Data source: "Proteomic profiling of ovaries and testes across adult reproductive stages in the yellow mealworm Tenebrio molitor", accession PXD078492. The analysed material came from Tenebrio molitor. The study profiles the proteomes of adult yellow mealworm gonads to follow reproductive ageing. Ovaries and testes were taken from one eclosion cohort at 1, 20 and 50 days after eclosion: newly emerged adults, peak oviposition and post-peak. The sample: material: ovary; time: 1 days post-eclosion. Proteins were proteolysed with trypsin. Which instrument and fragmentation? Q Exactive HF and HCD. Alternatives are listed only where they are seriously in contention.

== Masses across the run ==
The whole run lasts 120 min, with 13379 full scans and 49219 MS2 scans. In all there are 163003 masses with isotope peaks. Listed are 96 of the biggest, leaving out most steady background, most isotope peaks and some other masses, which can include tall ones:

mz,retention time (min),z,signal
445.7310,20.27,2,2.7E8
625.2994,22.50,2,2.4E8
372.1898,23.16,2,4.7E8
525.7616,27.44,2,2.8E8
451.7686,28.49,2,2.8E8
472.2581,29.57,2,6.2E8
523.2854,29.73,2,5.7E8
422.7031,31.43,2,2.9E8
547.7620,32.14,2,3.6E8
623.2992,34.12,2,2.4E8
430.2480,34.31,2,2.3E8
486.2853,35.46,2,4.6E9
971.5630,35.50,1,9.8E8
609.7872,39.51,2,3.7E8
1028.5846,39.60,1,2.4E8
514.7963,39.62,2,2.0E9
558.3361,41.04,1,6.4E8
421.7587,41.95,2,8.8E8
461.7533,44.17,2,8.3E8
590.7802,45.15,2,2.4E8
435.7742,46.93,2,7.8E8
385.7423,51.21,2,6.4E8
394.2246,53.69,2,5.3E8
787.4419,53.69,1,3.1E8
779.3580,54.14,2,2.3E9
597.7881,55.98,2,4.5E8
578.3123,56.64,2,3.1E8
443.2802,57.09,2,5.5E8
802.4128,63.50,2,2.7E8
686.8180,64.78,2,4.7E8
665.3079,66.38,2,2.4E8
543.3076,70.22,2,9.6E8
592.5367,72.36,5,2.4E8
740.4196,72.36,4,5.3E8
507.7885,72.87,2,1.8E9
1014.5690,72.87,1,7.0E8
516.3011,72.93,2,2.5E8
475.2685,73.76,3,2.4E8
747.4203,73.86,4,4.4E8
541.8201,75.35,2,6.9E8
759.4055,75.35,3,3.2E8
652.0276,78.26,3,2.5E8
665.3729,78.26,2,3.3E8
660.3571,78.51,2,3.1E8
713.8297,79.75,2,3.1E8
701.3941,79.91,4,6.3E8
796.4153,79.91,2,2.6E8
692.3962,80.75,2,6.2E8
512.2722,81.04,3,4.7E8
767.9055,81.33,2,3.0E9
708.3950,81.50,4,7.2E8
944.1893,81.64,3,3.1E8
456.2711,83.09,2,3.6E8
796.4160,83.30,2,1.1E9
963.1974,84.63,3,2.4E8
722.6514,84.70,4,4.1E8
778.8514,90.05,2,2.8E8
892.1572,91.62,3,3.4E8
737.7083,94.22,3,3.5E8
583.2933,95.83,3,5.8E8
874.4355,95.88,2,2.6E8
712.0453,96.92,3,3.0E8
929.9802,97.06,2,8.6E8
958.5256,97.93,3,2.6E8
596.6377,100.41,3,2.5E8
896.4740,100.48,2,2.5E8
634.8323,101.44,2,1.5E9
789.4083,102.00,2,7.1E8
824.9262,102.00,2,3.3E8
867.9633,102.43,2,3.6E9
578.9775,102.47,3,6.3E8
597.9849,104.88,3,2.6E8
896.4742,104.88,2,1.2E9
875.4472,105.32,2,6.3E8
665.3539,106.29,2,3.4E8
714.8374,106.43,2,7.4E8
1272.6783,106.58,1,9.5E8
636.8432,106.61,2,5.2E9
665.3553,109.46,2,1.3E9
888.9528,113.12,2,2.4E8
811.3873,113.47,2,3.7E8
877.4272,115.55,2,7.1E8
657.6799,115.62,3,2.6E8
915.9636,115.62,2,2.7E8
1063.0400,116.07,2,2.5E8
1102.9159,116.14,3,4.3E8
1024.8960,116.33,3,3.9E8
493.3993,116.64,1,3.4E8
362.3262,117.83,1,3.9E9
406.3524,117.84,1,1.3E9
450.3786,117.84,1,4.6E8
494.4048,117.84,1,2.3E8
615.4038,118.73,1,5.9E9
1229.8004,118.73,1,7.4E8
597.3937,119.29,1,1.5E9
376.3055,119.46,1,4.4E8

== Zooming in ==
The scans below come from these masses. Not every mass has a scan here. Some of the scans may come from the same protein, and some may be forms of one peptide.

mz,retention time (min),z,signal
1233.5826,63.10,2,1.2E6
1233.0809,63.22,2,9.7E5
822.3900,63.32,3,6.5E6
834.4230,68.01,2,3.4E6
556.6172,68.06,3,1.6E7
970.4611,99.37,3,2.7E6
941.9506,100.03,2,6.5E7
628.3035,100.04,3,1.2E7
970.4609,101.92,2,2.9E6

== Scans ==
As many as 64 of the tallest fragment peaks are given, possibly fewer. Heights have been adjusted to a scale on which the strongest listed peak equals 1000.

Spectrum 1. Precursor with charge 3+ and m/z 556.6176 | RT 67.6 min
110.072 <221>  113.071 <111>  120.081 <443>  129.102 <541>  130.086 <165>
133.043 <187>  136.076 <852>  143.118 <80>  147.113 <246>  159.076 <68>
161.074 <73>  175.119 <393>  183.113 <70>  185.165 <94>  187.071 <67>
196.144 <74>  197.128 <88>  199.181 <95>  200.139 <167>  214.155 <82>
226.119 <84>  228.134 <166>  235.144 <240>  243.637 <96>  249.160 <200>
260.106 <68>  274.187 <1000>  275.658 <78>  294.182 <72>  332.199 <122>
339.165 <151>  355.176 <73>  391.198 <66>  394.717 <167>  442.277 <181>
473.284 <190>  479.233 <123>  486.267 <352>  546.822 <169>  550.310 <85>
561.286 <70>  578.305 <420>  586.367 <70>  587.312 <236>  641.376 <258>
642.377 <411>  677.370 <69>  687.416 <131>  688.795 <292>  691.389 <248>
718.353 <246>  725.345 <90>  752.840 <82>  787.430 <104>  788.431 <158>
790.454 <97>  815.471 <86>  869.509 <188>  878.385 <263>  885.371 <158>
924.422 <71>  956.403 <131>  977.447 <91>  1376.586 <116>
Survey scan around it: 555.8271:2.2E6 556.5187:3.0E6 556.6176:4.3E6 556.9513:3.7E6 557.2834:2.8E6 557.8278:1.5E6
Identified fragments:
m/z 175.119: y1
m/z 274.187: y2
m/z 486.267: y4
m/z 243.637: y4^2+
m/z 587.312: y5
m/z 718.353: y6
m/z 878.385: y7
m/z 977.447: y8
m/z 228.134: b2
m/z 479.233: b4
m/z 578.305: b5
m/z 691.389: b6
m/z 790.454: b7
m/z 200.139: a2
m/z 550.310: a5
m/z 110.072: immonium H
m/z 133.043: immonium C(cam)
Sequences that fit:
  LNHNVIVC[Carbamidomethyl]MTPDVR: 99%
Protein: Uncharacterized protein (GEV33_013483, A0A8J6H768)

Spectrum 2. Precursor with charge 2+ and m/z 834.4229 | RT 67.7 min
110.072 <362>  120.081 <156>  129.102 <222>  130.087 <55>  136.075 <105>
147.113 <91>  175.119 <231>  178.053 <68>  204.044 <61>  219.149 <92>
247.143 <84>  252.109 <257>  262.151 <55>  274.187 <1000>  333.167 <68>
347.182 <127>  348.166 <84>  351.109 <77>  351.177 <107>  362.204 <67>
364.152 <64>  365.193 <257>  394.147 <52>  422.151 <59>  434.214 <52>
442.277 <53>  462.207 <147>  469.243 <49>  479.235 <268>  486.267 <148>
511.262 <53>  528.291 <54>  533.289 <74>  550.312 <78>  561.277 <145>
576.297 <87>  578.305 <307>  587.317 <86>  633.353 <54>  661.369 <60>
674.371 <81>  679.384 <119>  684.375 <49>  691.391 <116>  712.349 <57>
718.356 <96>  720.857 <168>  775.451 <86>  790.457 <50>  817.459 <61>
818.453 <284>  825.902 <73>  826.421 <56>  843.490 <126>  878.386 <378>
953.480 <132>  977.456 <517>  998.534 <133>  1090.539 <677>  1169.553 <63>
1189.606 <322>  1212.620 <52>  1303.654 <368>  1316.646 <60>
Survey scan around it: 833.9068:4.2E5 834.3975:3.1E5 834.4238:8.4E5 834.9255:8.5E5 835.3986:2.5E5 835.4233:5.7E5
The same neutral mass as scan 1, at another charge and at about the same time. The peaks in common include scan 1's b7, y1, y2, y4, y5, y6, y7 and y8.
Identified fragments:
m/z 175.119: y1
m/z 274.187: y2
m/z 486.267: y4
m/z 587.317: y5
m/z 718.356: y6
m/z 878.386: y7
m/z 977.456: y8
m/z 1090.539: y9
m/z 1189.606: y10
m/z 1303.654: y11
m/z 720.857: y12^2+
m/z 365.193: b3
m/z 479.235: b4
m/z 578.305: b5
m/z 691.391: b6
m/z 790.457: b7
m/z 469.243: y4-NH3
m/z 712.349: y12-NH3^2+
m/z 347.182: b3-H2O
m/z 348.166: b3-NH3
m/z 462.207: b4-NH3
m/z 561.277: b5-NH3
m/z 550.312: a5
m/z 825.902: precursor-NH3^2+
m/z 252.109: internal NH
m/z 351.177: internal HNV
m/z 110.072: immonium H
Sequences that fit:
  LNHNVIVC[Carbamidomethyl]MTPDVR: 99%
Protein: Uncharacterized protein (GEV33_013483, A0A8J6H768)

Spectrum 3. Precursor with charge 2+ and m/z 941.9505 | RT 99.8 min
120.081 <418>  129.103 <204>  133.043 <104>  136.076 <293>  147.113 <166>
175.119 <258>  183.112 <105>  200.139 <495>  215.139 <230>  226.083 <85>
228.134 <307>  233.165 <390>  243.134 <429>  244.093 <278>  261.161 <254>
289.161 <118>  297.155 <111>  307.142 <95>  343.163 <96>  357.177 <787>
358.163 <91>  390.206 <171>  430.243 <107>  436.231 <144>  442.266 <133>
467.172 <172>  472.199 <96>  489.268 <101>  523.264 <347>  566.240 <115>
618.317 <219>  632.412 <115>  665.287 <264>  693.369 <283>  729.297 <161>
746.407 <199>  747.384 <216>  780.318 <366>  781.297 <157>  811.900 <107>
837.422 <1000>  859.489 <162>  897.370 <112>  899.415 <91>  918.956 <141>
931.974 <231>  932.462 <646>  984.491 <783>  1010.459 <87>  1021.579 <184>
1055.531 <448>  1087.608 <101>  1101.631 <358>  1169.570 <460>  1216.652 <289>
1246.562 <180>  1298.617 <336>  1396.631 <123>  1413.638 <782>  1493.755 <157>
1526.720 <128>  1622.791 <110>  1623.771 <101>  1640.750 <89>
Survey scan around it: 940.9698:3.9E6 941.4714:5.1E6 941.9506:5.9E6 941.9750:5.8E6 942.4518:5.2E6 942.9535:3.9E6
Identified fragments:
m/z 175.119: y1
m/z 289.161: y2
m/z 436.231: y3
m/z 523.264: y4
m/z 693.369: y6
m/z 837.422: y8
m/z 984.491: y9
m/z 1055.531: y10
m/z 1169.570: y11
m/z 1298.617: y12
m/z 1413.638: y13
m/z 1526.720: y14
m/z 1640.750: y15
m/z 243.134: b2
m/z 357.177: b3
m/z 899.415: b8
m/z 1396.631: y13-NH3
m/z 215.139: a2
m/z 200.139: internal NI-CO
m/z 226.083: internal EN-H2O
m/z 228.134: internal NI
m/z 244.093: internal EN
m/z 343.163: internal NID
m/z 358.163: internal IDE
m/z 120.081: immonium F
Sequences that fit:
  IENIDENAFGSGLSFNR: 99%
Protein: Uncharacterized protein (GEV33_013483, A0A8J6H768)

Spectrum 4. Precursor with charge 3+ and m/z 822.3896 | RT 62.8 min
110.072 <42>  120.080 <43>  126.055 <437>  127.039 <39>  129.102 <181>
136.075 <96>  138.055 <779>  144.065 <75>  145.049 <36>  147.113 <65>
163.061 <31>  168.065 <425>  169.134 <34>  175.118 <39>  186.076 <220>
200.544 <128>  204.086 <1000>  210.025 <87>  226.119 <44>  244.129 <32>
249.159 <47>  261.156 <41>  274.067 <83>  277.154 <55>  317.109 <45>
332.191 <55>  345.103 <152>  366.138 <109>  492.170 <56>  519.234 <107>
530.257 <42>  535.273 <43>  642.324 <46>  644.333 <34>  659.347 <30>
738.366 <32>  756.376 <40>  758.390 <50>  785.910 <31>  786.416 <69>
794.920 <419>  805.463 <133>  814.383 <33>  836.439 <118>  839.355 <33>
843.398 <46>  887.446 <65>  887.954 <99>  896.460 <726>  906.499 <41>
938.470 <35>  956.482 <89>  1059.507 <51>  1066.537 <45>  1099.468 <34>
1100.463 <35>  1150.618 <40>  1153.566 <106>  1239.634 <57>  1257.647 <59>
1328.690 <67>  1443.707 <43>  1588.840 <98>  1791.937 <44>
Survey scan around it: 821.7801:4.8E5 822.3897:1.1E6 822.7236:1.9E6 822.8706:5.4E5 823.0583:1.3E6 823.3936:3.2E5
Identified fragments:
m/z 147.113: y1
m/z 261.156: y2
m/z 332.191: y3
m/z 277.154: b2
m/z 642.324: b5
m/z 843.398: b7
m/z 956.482: b8
m/z 1257.647: b11
m/z 1328.690: b12
m/z 129.102: y1-H2O
m/z 244.129: y2-NH3
m/z 938.470: b8-H2O
m/z 1239.634: b11-H2O
m/z 249.159: a2
m/z 138.055: HexNAc fragment
m/z 144.065: HexNAc fragment
m/z 168.065: HexNAc-2H2O
m/z 186.076: HexNAc-H2O
m/z 204.086: HexNAc
m/z 366.138: HexHexNAc
m/z 794.920: Y0^2+
m/z 896.460: Y1^2+
m/z 1588.840: Y0
m/z 110.072: immonium H
m/z 136.075: immonium Y
Sequences that fit:
  LYLDHNSISTIANK, glycosylated (about 876 Da of glycan, composition uncertain): 90%
Protein: Uncharacterized protein (GEV33_013483, A0A8J6H768)

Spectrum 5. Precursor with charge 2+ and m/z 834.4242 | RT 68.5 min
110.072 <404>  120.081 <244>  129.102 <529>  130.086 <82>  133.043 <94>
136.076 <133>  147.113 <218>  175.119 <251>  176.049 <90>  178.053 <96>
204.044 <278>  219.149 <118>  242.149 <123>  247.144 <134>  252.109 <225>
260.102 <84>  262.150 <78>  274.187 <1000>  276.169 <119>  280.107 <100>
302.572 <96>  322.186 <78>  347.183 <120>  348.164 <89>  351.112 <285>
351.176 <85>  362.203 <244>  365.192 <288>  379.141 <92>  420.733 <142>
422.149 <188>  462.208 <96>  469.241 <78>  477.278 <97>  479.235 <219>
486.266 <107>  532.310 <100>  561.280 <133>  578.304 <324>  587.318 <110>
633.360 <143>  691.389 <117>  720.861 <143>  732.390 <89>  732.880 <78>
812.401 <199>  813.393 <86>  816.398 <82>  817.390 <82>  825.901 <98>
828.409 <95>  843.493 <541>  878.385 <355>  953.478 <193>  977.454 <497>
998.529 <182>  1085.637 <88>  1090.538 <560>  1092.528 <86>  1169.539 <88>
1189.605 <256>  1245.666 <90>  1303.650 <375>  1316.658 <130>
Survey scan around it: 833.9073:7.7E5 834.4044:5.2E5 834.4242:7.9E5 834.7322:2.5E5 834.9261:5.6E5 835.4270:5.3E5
The same precursor as scan 2. The peaks in common include scan 2's y4, y5, y7, y8, y9, y10, y11 and y12^2+.
Identified fragments:
m/z 175.119: y1
m/z 274.187: y2
m/z 486.266: y4
m/z 587.318: y5
m/z 878.385: y7
m/z 977.454: y8
m/z 1090.538: y9
m/z 1189.605: y10
m/z 1303.650: y11
m/z 720.861: y12^2+
m/z 365.192: b3
m/z 479.235: b4
m/z 578.304: b5
m/z 691.389: b6
m/z 469.241: y4-NH3
m/z 347.183: b3-H2O
m/z 348.164: b3-NH3
m/z 462.208: b4-NH3
m/z 561.280: b5-NH3
m/z 825.901: precursor-NH3^2+
m/z 252.109: internal NH
m/z 351.176: internal HNV
m/z 110.072: immonium H
m/z 133.043: immonium C(cam)
Sequences that fit:
  LNHNVIVC[Carbamidomethyl]MTPDVR: 99%
Protein: Uncharacterized protein (GEV33_013483, A0A8J6H768)

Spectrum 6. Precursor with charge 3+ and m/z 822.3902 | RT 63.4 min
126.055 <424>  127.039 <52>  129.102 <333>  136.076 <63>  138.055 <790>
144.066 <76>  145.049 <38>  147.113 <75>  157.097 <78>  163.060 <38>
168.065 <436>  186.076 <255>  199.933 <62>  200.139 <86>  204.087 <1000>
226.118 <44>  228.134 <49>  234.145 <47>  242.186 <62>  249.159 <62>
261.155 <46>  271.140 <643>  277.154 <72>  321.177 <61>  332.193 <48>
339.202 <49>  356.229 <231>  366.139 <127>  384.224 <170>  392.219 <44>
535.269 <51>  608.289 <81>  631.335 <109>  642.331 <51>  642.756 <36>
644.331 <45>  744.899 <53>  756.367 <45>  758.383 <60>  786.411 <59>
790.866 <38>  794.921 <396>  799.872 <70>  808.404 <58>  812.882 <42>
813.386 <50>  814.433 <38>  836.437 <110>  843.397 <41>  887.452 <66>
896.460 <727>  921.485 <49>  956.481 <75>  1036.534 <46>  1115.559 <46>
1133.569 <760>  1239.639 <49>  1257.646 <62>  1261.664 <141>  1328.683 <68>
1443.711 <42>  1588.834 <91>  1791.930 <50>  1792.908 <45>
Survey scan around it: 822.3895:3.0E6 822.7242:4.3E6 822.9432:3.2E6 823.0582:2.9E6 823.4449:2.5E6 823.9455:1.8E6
Identified fragments:
m/z 147.113: y1
m/z 261.155: y2
m/z 332.193: y3
m/z 277.154: b2
m/z 756.367: b6
m/z 843.397: b7
m/z 956.481: b8
m/z 1257.646: b11
m/z 1328.683: b12
m/z 129.102: y1-H2O
m/z 1239.639: b11-H2O
m/z 249.159: a2
m/z 138.055: HexNAc fragment
m/z 144.066: HexNAc fragment
m/z 168.065: HexNAc-2H2O
m/z 186.076: HexNAc-H2O
m/z 204.087: HexNAc
m/z 366.139: HexHexNAc
m/z 794.921: Y0^2+
m/z 896.460: Y1^2+
m/z 1588.834: Y0
m/z 136.076: immonium Y
Sequences that fit:
  LYLDHNSISTIANK, glycosylated (about 876 Da of glycan, composition uncertain): 90%
Protein: Uncharacterized protein (GEV33_013483, A0A8J6H768)

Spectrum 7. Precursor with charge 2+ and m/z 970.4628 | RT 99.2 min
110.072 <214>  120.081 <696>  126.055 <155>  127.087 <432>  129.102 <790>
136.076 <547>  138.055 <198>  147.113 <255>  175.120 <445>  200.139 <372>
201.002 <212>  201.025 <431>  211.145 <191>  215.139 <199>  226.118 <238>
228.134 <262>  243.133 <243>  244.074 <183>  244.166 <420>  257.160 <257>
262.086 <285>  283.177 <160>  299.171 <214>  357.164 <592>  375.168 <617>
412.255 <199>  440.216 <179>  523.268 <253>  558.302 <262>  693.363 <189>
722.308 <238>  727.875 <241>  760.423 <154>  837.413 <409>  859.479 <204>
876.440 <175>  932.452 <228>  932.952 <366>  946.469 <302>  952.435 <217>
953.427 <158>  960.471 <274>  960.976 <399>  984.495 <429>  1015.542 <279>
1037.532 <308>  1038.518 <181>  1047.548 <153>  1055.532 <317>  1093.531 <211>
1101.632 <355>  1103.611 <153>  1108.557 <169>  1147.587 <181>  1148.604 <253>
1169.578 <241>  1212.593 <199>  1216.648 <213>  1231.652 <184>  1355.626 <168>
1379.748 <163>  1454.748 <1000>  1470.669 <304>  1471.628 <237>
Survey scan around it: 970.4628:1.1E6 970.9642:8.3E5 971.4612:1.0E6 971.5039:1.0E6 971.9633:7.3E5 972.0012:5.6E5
Against scan 3, this peptide measures about 57.02 Da heavier. The peaks in common include that scan's b2, y1, y4, y6, y8, y9, y10 and y11. Shifted by that mass: scan 3's y12 to 1355.626, y13 to 1470.669.
Identified fragments:
m/z 175.120: y1
m/z 523.268: y4
m/z 693.363: y6
m/z 837.413: y8
m/z 984.495: y9
m/z 1055.532: y10
m/z 1169.578: y11
m/z 1355.626: y12
m/z 1470.669: y13
m/z 243.133: b2
m/z 1037.532: y10-H2O
m/z 1038.518: y10-NH3
m/z 215.139: a2
m/z 120.081: immonium F
Sequences that fit:
  IENIDE[Carbamidomethyl]NAFGSGLSFNR: 70%
  IENID[Carbamidomethyl]ENAFGSGLSFNR: 5%
Same sequence; the site is what is uncertain.
Protein: Uncharacterized protein (GEV33_013483, A0A8J6H768), if the peptide is right

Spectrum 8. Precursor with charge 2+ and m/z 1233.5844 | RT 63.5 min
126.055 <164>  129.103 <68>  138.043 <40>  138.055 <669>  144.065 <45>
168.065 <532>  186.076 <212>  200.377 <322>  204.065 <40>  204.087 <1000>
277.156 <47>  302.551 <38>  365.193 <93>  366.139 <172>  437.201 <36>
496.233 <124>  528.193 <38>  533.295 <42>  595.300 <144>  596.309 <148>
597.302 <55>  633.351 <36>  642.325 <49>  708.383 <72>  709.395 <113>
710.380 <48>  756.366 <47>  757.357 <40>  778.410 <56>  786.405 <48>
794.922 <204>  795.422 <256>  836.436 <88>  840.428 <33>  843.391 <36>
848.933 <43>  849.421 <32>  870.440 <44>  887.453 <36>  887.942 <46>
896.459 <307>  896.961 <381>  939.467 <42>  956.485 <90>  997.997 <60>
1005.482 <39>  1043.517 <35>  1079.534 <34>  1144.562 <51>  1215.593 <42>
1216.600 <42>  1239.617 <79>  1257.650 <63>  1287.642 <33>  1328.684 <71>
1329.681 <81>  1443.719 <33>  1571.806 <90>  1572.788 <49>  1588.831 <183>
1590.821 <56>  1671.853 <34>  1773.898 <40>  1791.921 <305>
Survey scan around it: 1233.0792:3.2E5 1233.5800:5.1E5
Identified fragments:
m/z 633.351: y6
m/z 277.156: b2
m/z 642.325: b5
m/z 756.366: b6
m/z 956.485: b8
m/z 1043.517: b9
m/z 1144.562: b10
m/z 1257.650: b11
m/z 1328.684: b12
m/z 129.103: y1-H2O
m/z 939.467: b8-NH3
m/z 138.055: HexNAc fragment
m/z 144.065: HexNAc fragment
m/z 168.065: HexNAc-2H2O
m/z 186.076: HexNAc-H2O
m/z 204.087: HexNAc
m/z 366.139: HexHexNAc
m/z 528.193: Hex2HexNAc
m/z 794.922: Y0^2+
m/z 896.459: Y1^2+
m/z 997.997: Y2^2+
m/z 1588.831: Y0
m/z 1791.921: Y1
m/z 795.422: Y0^2+ isotope
m/z 896.961: Y1^2+ isotope
m/z 1329.681: b12 isotope
Sequences that fit:
  LYLDHNSISTIANK with an N-glycan of about 876 Da, composition not settled, taking the precursor as the M+1 isotope peak: 90%
Protein: Uncharacterized protein (GEV33_013483, A0A8J6H768)

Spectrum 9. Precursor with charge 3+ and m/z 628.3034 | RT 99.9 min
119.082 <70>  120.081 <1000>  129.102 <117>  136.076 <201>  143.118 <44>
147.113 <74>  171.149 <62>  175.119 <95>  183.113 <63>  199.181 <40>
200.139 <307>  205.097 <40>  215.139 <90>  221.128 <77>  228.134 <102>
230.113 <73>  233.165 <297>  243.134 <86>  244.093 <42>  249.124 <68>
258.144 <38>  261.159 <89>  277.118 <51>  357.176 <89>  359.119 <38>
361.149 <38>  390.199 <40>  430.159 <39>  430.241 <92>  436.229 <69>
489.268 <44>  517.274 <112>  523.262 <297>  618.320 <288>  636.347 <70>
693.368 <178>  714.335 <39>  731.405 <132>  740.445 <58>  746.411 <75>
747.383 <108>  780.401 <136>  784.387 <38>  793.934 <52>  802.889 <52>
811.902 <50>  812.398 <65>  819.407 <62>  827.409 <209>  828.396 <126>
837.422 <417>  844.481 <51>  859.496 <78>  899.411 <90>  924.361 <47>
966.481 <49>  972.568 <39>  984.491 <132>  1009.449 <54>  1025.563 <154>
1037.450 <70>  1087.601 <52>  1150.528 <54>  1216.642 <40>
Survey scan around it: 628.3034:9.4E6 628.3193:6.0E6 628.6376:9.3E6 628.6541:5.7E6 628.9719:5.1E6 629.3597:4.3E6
The same neutral mass as scan 3, at another charge and at about the same time. The peaks in common include that scan's b3, b8, y1, y3, y4, y6, y8 and y9.
Identified fragments:
m/z 175.119: y1
m/z 436.229: y3
m/z 523.262: y4
m/z 636.347: y5
m/z 693.368: y6
m/z 780.401: y7
m/z 837.422: y8
m/z 984.491: y9
m/z 243.134: b2
m/z 357.176: b3
m/z 714.335: b6
m/z 899.411: b8
m/z 819.407: y8-H2O
m/z 966.481: y9-H2O
m/z 215.139: a2
m/z 200.139: internal NI-CO
m/z 205.097: internal FG
m/z 228.134: internal NI
m/z 244.093: internal EN
m/z 258.144: internal SGL
m/z 359.119: internal DEN
m/z 430.159: internal DENA
m/z 120.081: immonium F
Sequences that fit:
  IENIDENAFGSGLSFNR: 99%
Protein: Uncharacterized protein (GEV33_013483, A0A8J6H768)

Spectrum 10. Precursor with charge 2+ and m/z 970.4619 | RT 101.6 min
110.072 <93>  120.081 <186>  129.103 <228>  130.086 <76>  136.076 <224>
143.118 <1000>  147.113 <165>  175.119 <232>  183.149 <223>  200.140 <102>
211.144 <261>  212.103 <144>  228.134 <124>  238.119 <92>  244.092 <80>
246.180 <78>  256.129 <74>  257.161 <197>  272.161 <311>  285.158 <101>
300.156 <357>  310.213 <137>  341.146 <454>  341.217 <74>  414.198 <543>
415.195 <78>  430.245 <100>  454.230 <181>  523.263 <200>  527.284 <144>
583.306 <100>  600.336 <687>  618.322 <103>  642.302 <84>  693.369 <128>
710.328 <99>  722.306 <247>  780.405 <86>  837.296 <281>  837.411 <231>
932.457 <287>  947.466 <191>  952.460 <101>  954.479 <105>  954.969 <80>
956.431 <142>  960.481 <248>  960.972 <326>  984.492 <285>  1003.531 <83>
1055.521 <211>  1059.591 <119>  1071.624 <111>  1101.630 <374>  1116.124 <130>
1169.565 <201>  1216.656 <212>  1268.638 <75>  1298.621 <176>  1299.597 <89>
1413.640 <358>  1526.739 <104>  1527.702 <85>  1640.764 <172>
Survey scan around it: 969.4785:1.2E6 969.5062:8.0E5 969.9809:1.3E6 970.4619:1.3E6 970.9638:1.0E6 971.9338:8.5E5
Relative to scan 9, the neutral mass is about 57.02 Da heavier. The peaks in common include that scan's y1, y4, y6, y7 and y9. Moved by the same mass: that scan's b2 to 300.156, b3 to 414.198, b8 to 956.431.
Identified fragments:
m/z 175.119: y1
m/z 523.263: y4
m/z 693.369: y6
m/z 780.405: y7
m/z 984.492: y9
m/z 1055.521: y10
m/z 1169.565: y11
m/z 1298.621: y12
m/z 1413.640: y13
m/z 1526.739: y14
m/z 1640.764: y15
m/z 300.156: b2
m/z 414.198: b3
m/z 527.284: b4
m/z 642.302: b5
m/z 956.431: b8
m/z 143.118: a1
m/z 272.161: a2
m/z 200.140: internal NI-CO
m/z 228.134: internal NI
m/z 244.092: internal EN
m/z 120.081: immonium F
Sequences that fit:
  [Carbamidomethyl]-IENIDENAFGSGLSFNR: 65%
  IE[Carbamidomethyl]NIDENAFGSGLSFNR: 10%
Same sequence; the site is what is uncertain.
Protein: Uncharacterized protein (GEV33_013483, A0A8J6H768), if the peptide is right

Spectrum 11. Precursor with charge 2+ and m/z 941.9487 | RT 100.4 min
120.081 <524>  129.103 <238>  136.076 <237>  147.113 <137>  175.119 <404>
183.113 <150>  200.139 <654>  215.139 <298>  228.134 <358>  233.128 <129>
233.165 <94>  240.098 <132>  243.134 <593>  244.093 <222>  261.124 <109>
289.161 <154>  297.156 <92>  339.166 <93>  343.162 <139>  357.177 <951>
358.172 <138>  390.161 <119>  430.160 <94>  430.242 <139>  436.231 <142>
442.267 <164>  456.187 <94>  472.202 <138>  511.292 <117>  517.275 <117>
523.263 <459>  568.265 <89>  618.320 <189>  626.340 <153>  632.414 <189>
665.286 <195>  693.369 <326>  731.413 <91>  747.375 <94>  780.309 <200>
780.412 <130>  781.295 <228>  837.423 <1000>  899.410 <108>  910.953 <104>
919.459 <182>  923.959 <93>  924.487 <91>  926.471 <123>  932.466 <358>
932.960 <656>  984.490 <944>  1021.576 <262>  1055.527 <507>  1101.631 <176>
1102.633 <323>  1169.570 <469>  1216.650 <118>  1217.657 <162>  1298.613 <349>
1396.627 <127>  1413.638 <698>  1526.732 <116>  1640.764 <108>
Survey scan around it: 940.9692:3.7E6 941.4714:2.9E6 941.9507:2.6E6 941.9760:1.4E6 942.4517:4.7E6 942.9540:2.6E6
Same precursor as scan 3. Shared peaks include scan 3's y8, y9, y10, y11, y12, y13, y14 and y15.
Identified fragments:
m/z 175.119: y1
m/z 289.161: y2
m/z 436.231: y3
m/z 523.263: y4
m/z 693.369: y6
m/z 837.423: y8
m/z 984.490: y9
m/z 1055.527: y10
m/z 1169.570: y11
m/z 1298.613: y12
m/z 1413.638: y13
m/z 1526.732: y14
m/z 1640.764: y15
m/z 243.134: b2
m/z 357.177: b3
m/z 899.410: b8
m/z 339.166: b3-H2O
m/z 568.265: b5-NH3
m/z 215.139: a2
m/z 200.139: internal NI-CO
m/z 228.134: internal NI
m/z 244.093: internal EN
m/z 343.162: internal NID
m/z 430.160: internal DENA
m/z 472.202: internal ENID
m/z 120.081: immonium F
Sequences that fit:
  IENIDENAFGSGLSFNR: 99%
Protein: Uncharacterized protein (GEV33_013483, A0A8J6H768)

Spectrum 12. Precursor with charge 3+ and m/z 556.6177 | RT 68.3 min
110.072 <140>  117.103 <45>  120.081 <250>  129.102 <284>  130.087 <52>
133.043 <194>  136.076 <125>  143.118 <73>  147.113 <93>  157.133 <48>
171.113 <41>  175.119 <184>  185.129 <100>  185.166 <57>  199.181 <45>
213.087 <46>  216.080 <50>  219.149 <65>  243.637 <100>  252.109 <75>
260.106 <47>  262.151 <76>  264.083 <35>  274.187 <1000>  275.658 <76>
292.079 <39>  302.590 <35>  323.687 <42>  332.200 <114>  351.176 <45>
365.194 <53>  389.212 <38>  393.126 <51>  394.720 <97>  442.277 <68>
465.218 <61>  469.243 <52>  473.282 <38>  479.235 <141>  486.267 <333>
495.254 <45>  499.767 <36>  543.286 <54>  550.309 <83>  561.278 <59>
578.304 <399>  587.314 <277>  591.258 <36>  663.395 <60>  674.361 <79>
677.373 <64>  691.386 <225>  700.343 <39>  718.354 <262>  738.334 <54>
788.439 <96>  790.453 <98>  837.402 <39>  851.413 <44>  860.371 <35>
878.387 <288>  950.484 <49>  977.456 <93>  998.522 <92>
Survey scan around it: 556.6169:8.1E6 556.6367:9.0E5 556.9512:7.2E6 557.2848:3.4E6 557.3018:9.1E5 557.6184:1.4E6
The same neutral mass as scan 2, at another charge. Recurring here: scan 2's b7, y1, y2, y4, y5, y6, y7 and y8.
Identified fragments:
m/z 175.119: y1
m/z 274.187: y2
m/z 389.212: y3
m/z 486.267: y4
m/z 243.637: y4^2+
m/z 587.314: y5
m/z 718.354: y6
m/z 878.387: y7
m/z 977.456: y8
m/z 365.194: b3
m/z 479.235: b4
m/z 578.304: b5
m/z 691.386: b6
m/z 790.453: b7
m/z 950.484: b8
m/z 469.243: y4-NH3
m/z 700.343: y6-H2O
m/z 860.371: y7-H2O
m/z 561.278: b5-NH3
m/z 674.361: b6-NH3
m/z 550.309: a5
m/z 663.395: a6
m/z 213.087: internal PD
m/z 252.109: internal NH
m/z 260.106: internal VC[Carbamidomethyl]
m/z 264.083: internal C[Carbamidomethyl]M-CO
m/z 292.079: internal C[Carbamidomethyl]M
m/z 351.176: internal HNV
m/z 393.126: internal C[Carbamidomethyl]MT
m/z 465.218: internal NHNV
m/z 110.072: immonium H
m/z 133.043: immonium C(cam)
Sequences that fit:
  LNHNVIVC[Carbamidomethyl]MTPDVR: 99%
Protein: Uncharacterized protein (GEV33_013483, A0A8J6H768)

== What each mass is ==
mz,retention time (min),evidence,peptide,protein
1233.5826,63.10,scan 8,"LYLDHNSISTIANK carrying about 876 Da of N-glycan of unsettled composition, taking the precursor as the M+1 isotope peak",Uncharacterized protein (A0A8J6H768)
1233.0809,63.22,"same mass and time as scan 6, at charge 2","LYLDHNSISTIANK, glycosylated (about 876 Da of glycan, composition uncertain)",Uncharacterized protein (A0A8J6H768)
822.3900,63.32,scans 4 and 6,LYLDHNSISTIANK plus an N-glycan near 876 Da; its composition is open,Uncharacterized protein (A0A8J6H768)
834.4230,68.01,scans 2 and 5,LNHNVIVC[Carbamidomethyl]MTPDVR,Uncharacterized protein (A0A8J6H768)
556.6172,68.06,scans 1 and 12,LNHNVIVC[Carbamidomethyl]MTPDVR,Uncharacterized protein (A0A8J6H768)
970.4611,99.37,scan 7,IENIDE[Carbamidomethyl]NAFGSGLSFNR (uncertain),"Uncharacterized protein (A0A8J6H768), if the peptide is right"
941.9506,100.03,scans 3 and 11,IENIDENAFGSGLSFNR,Uncharacterized protein (A0A8J6H768)
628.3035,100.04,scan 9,IENIDENAFGSGLSFNR,Uncharacterized protein (A0A8J6H768)
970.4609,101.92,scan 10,[Carbamidomethyl]-IENIDENAFGSGLSFNR (uncertain),"Uncharacterized protein (A0A8J6H768), if the peptide is right"

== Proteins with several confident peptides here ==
- Scans 1, 2, 3, 4, 5, 6, 8, 9, 11 and 12: 3 peptides of Uncharacterized protein (GEV33_013483, A0A8J6H768). These scans cover residues 381-411 and 423-436 of its 581 residues. Scans 7 and 10 may belong here too.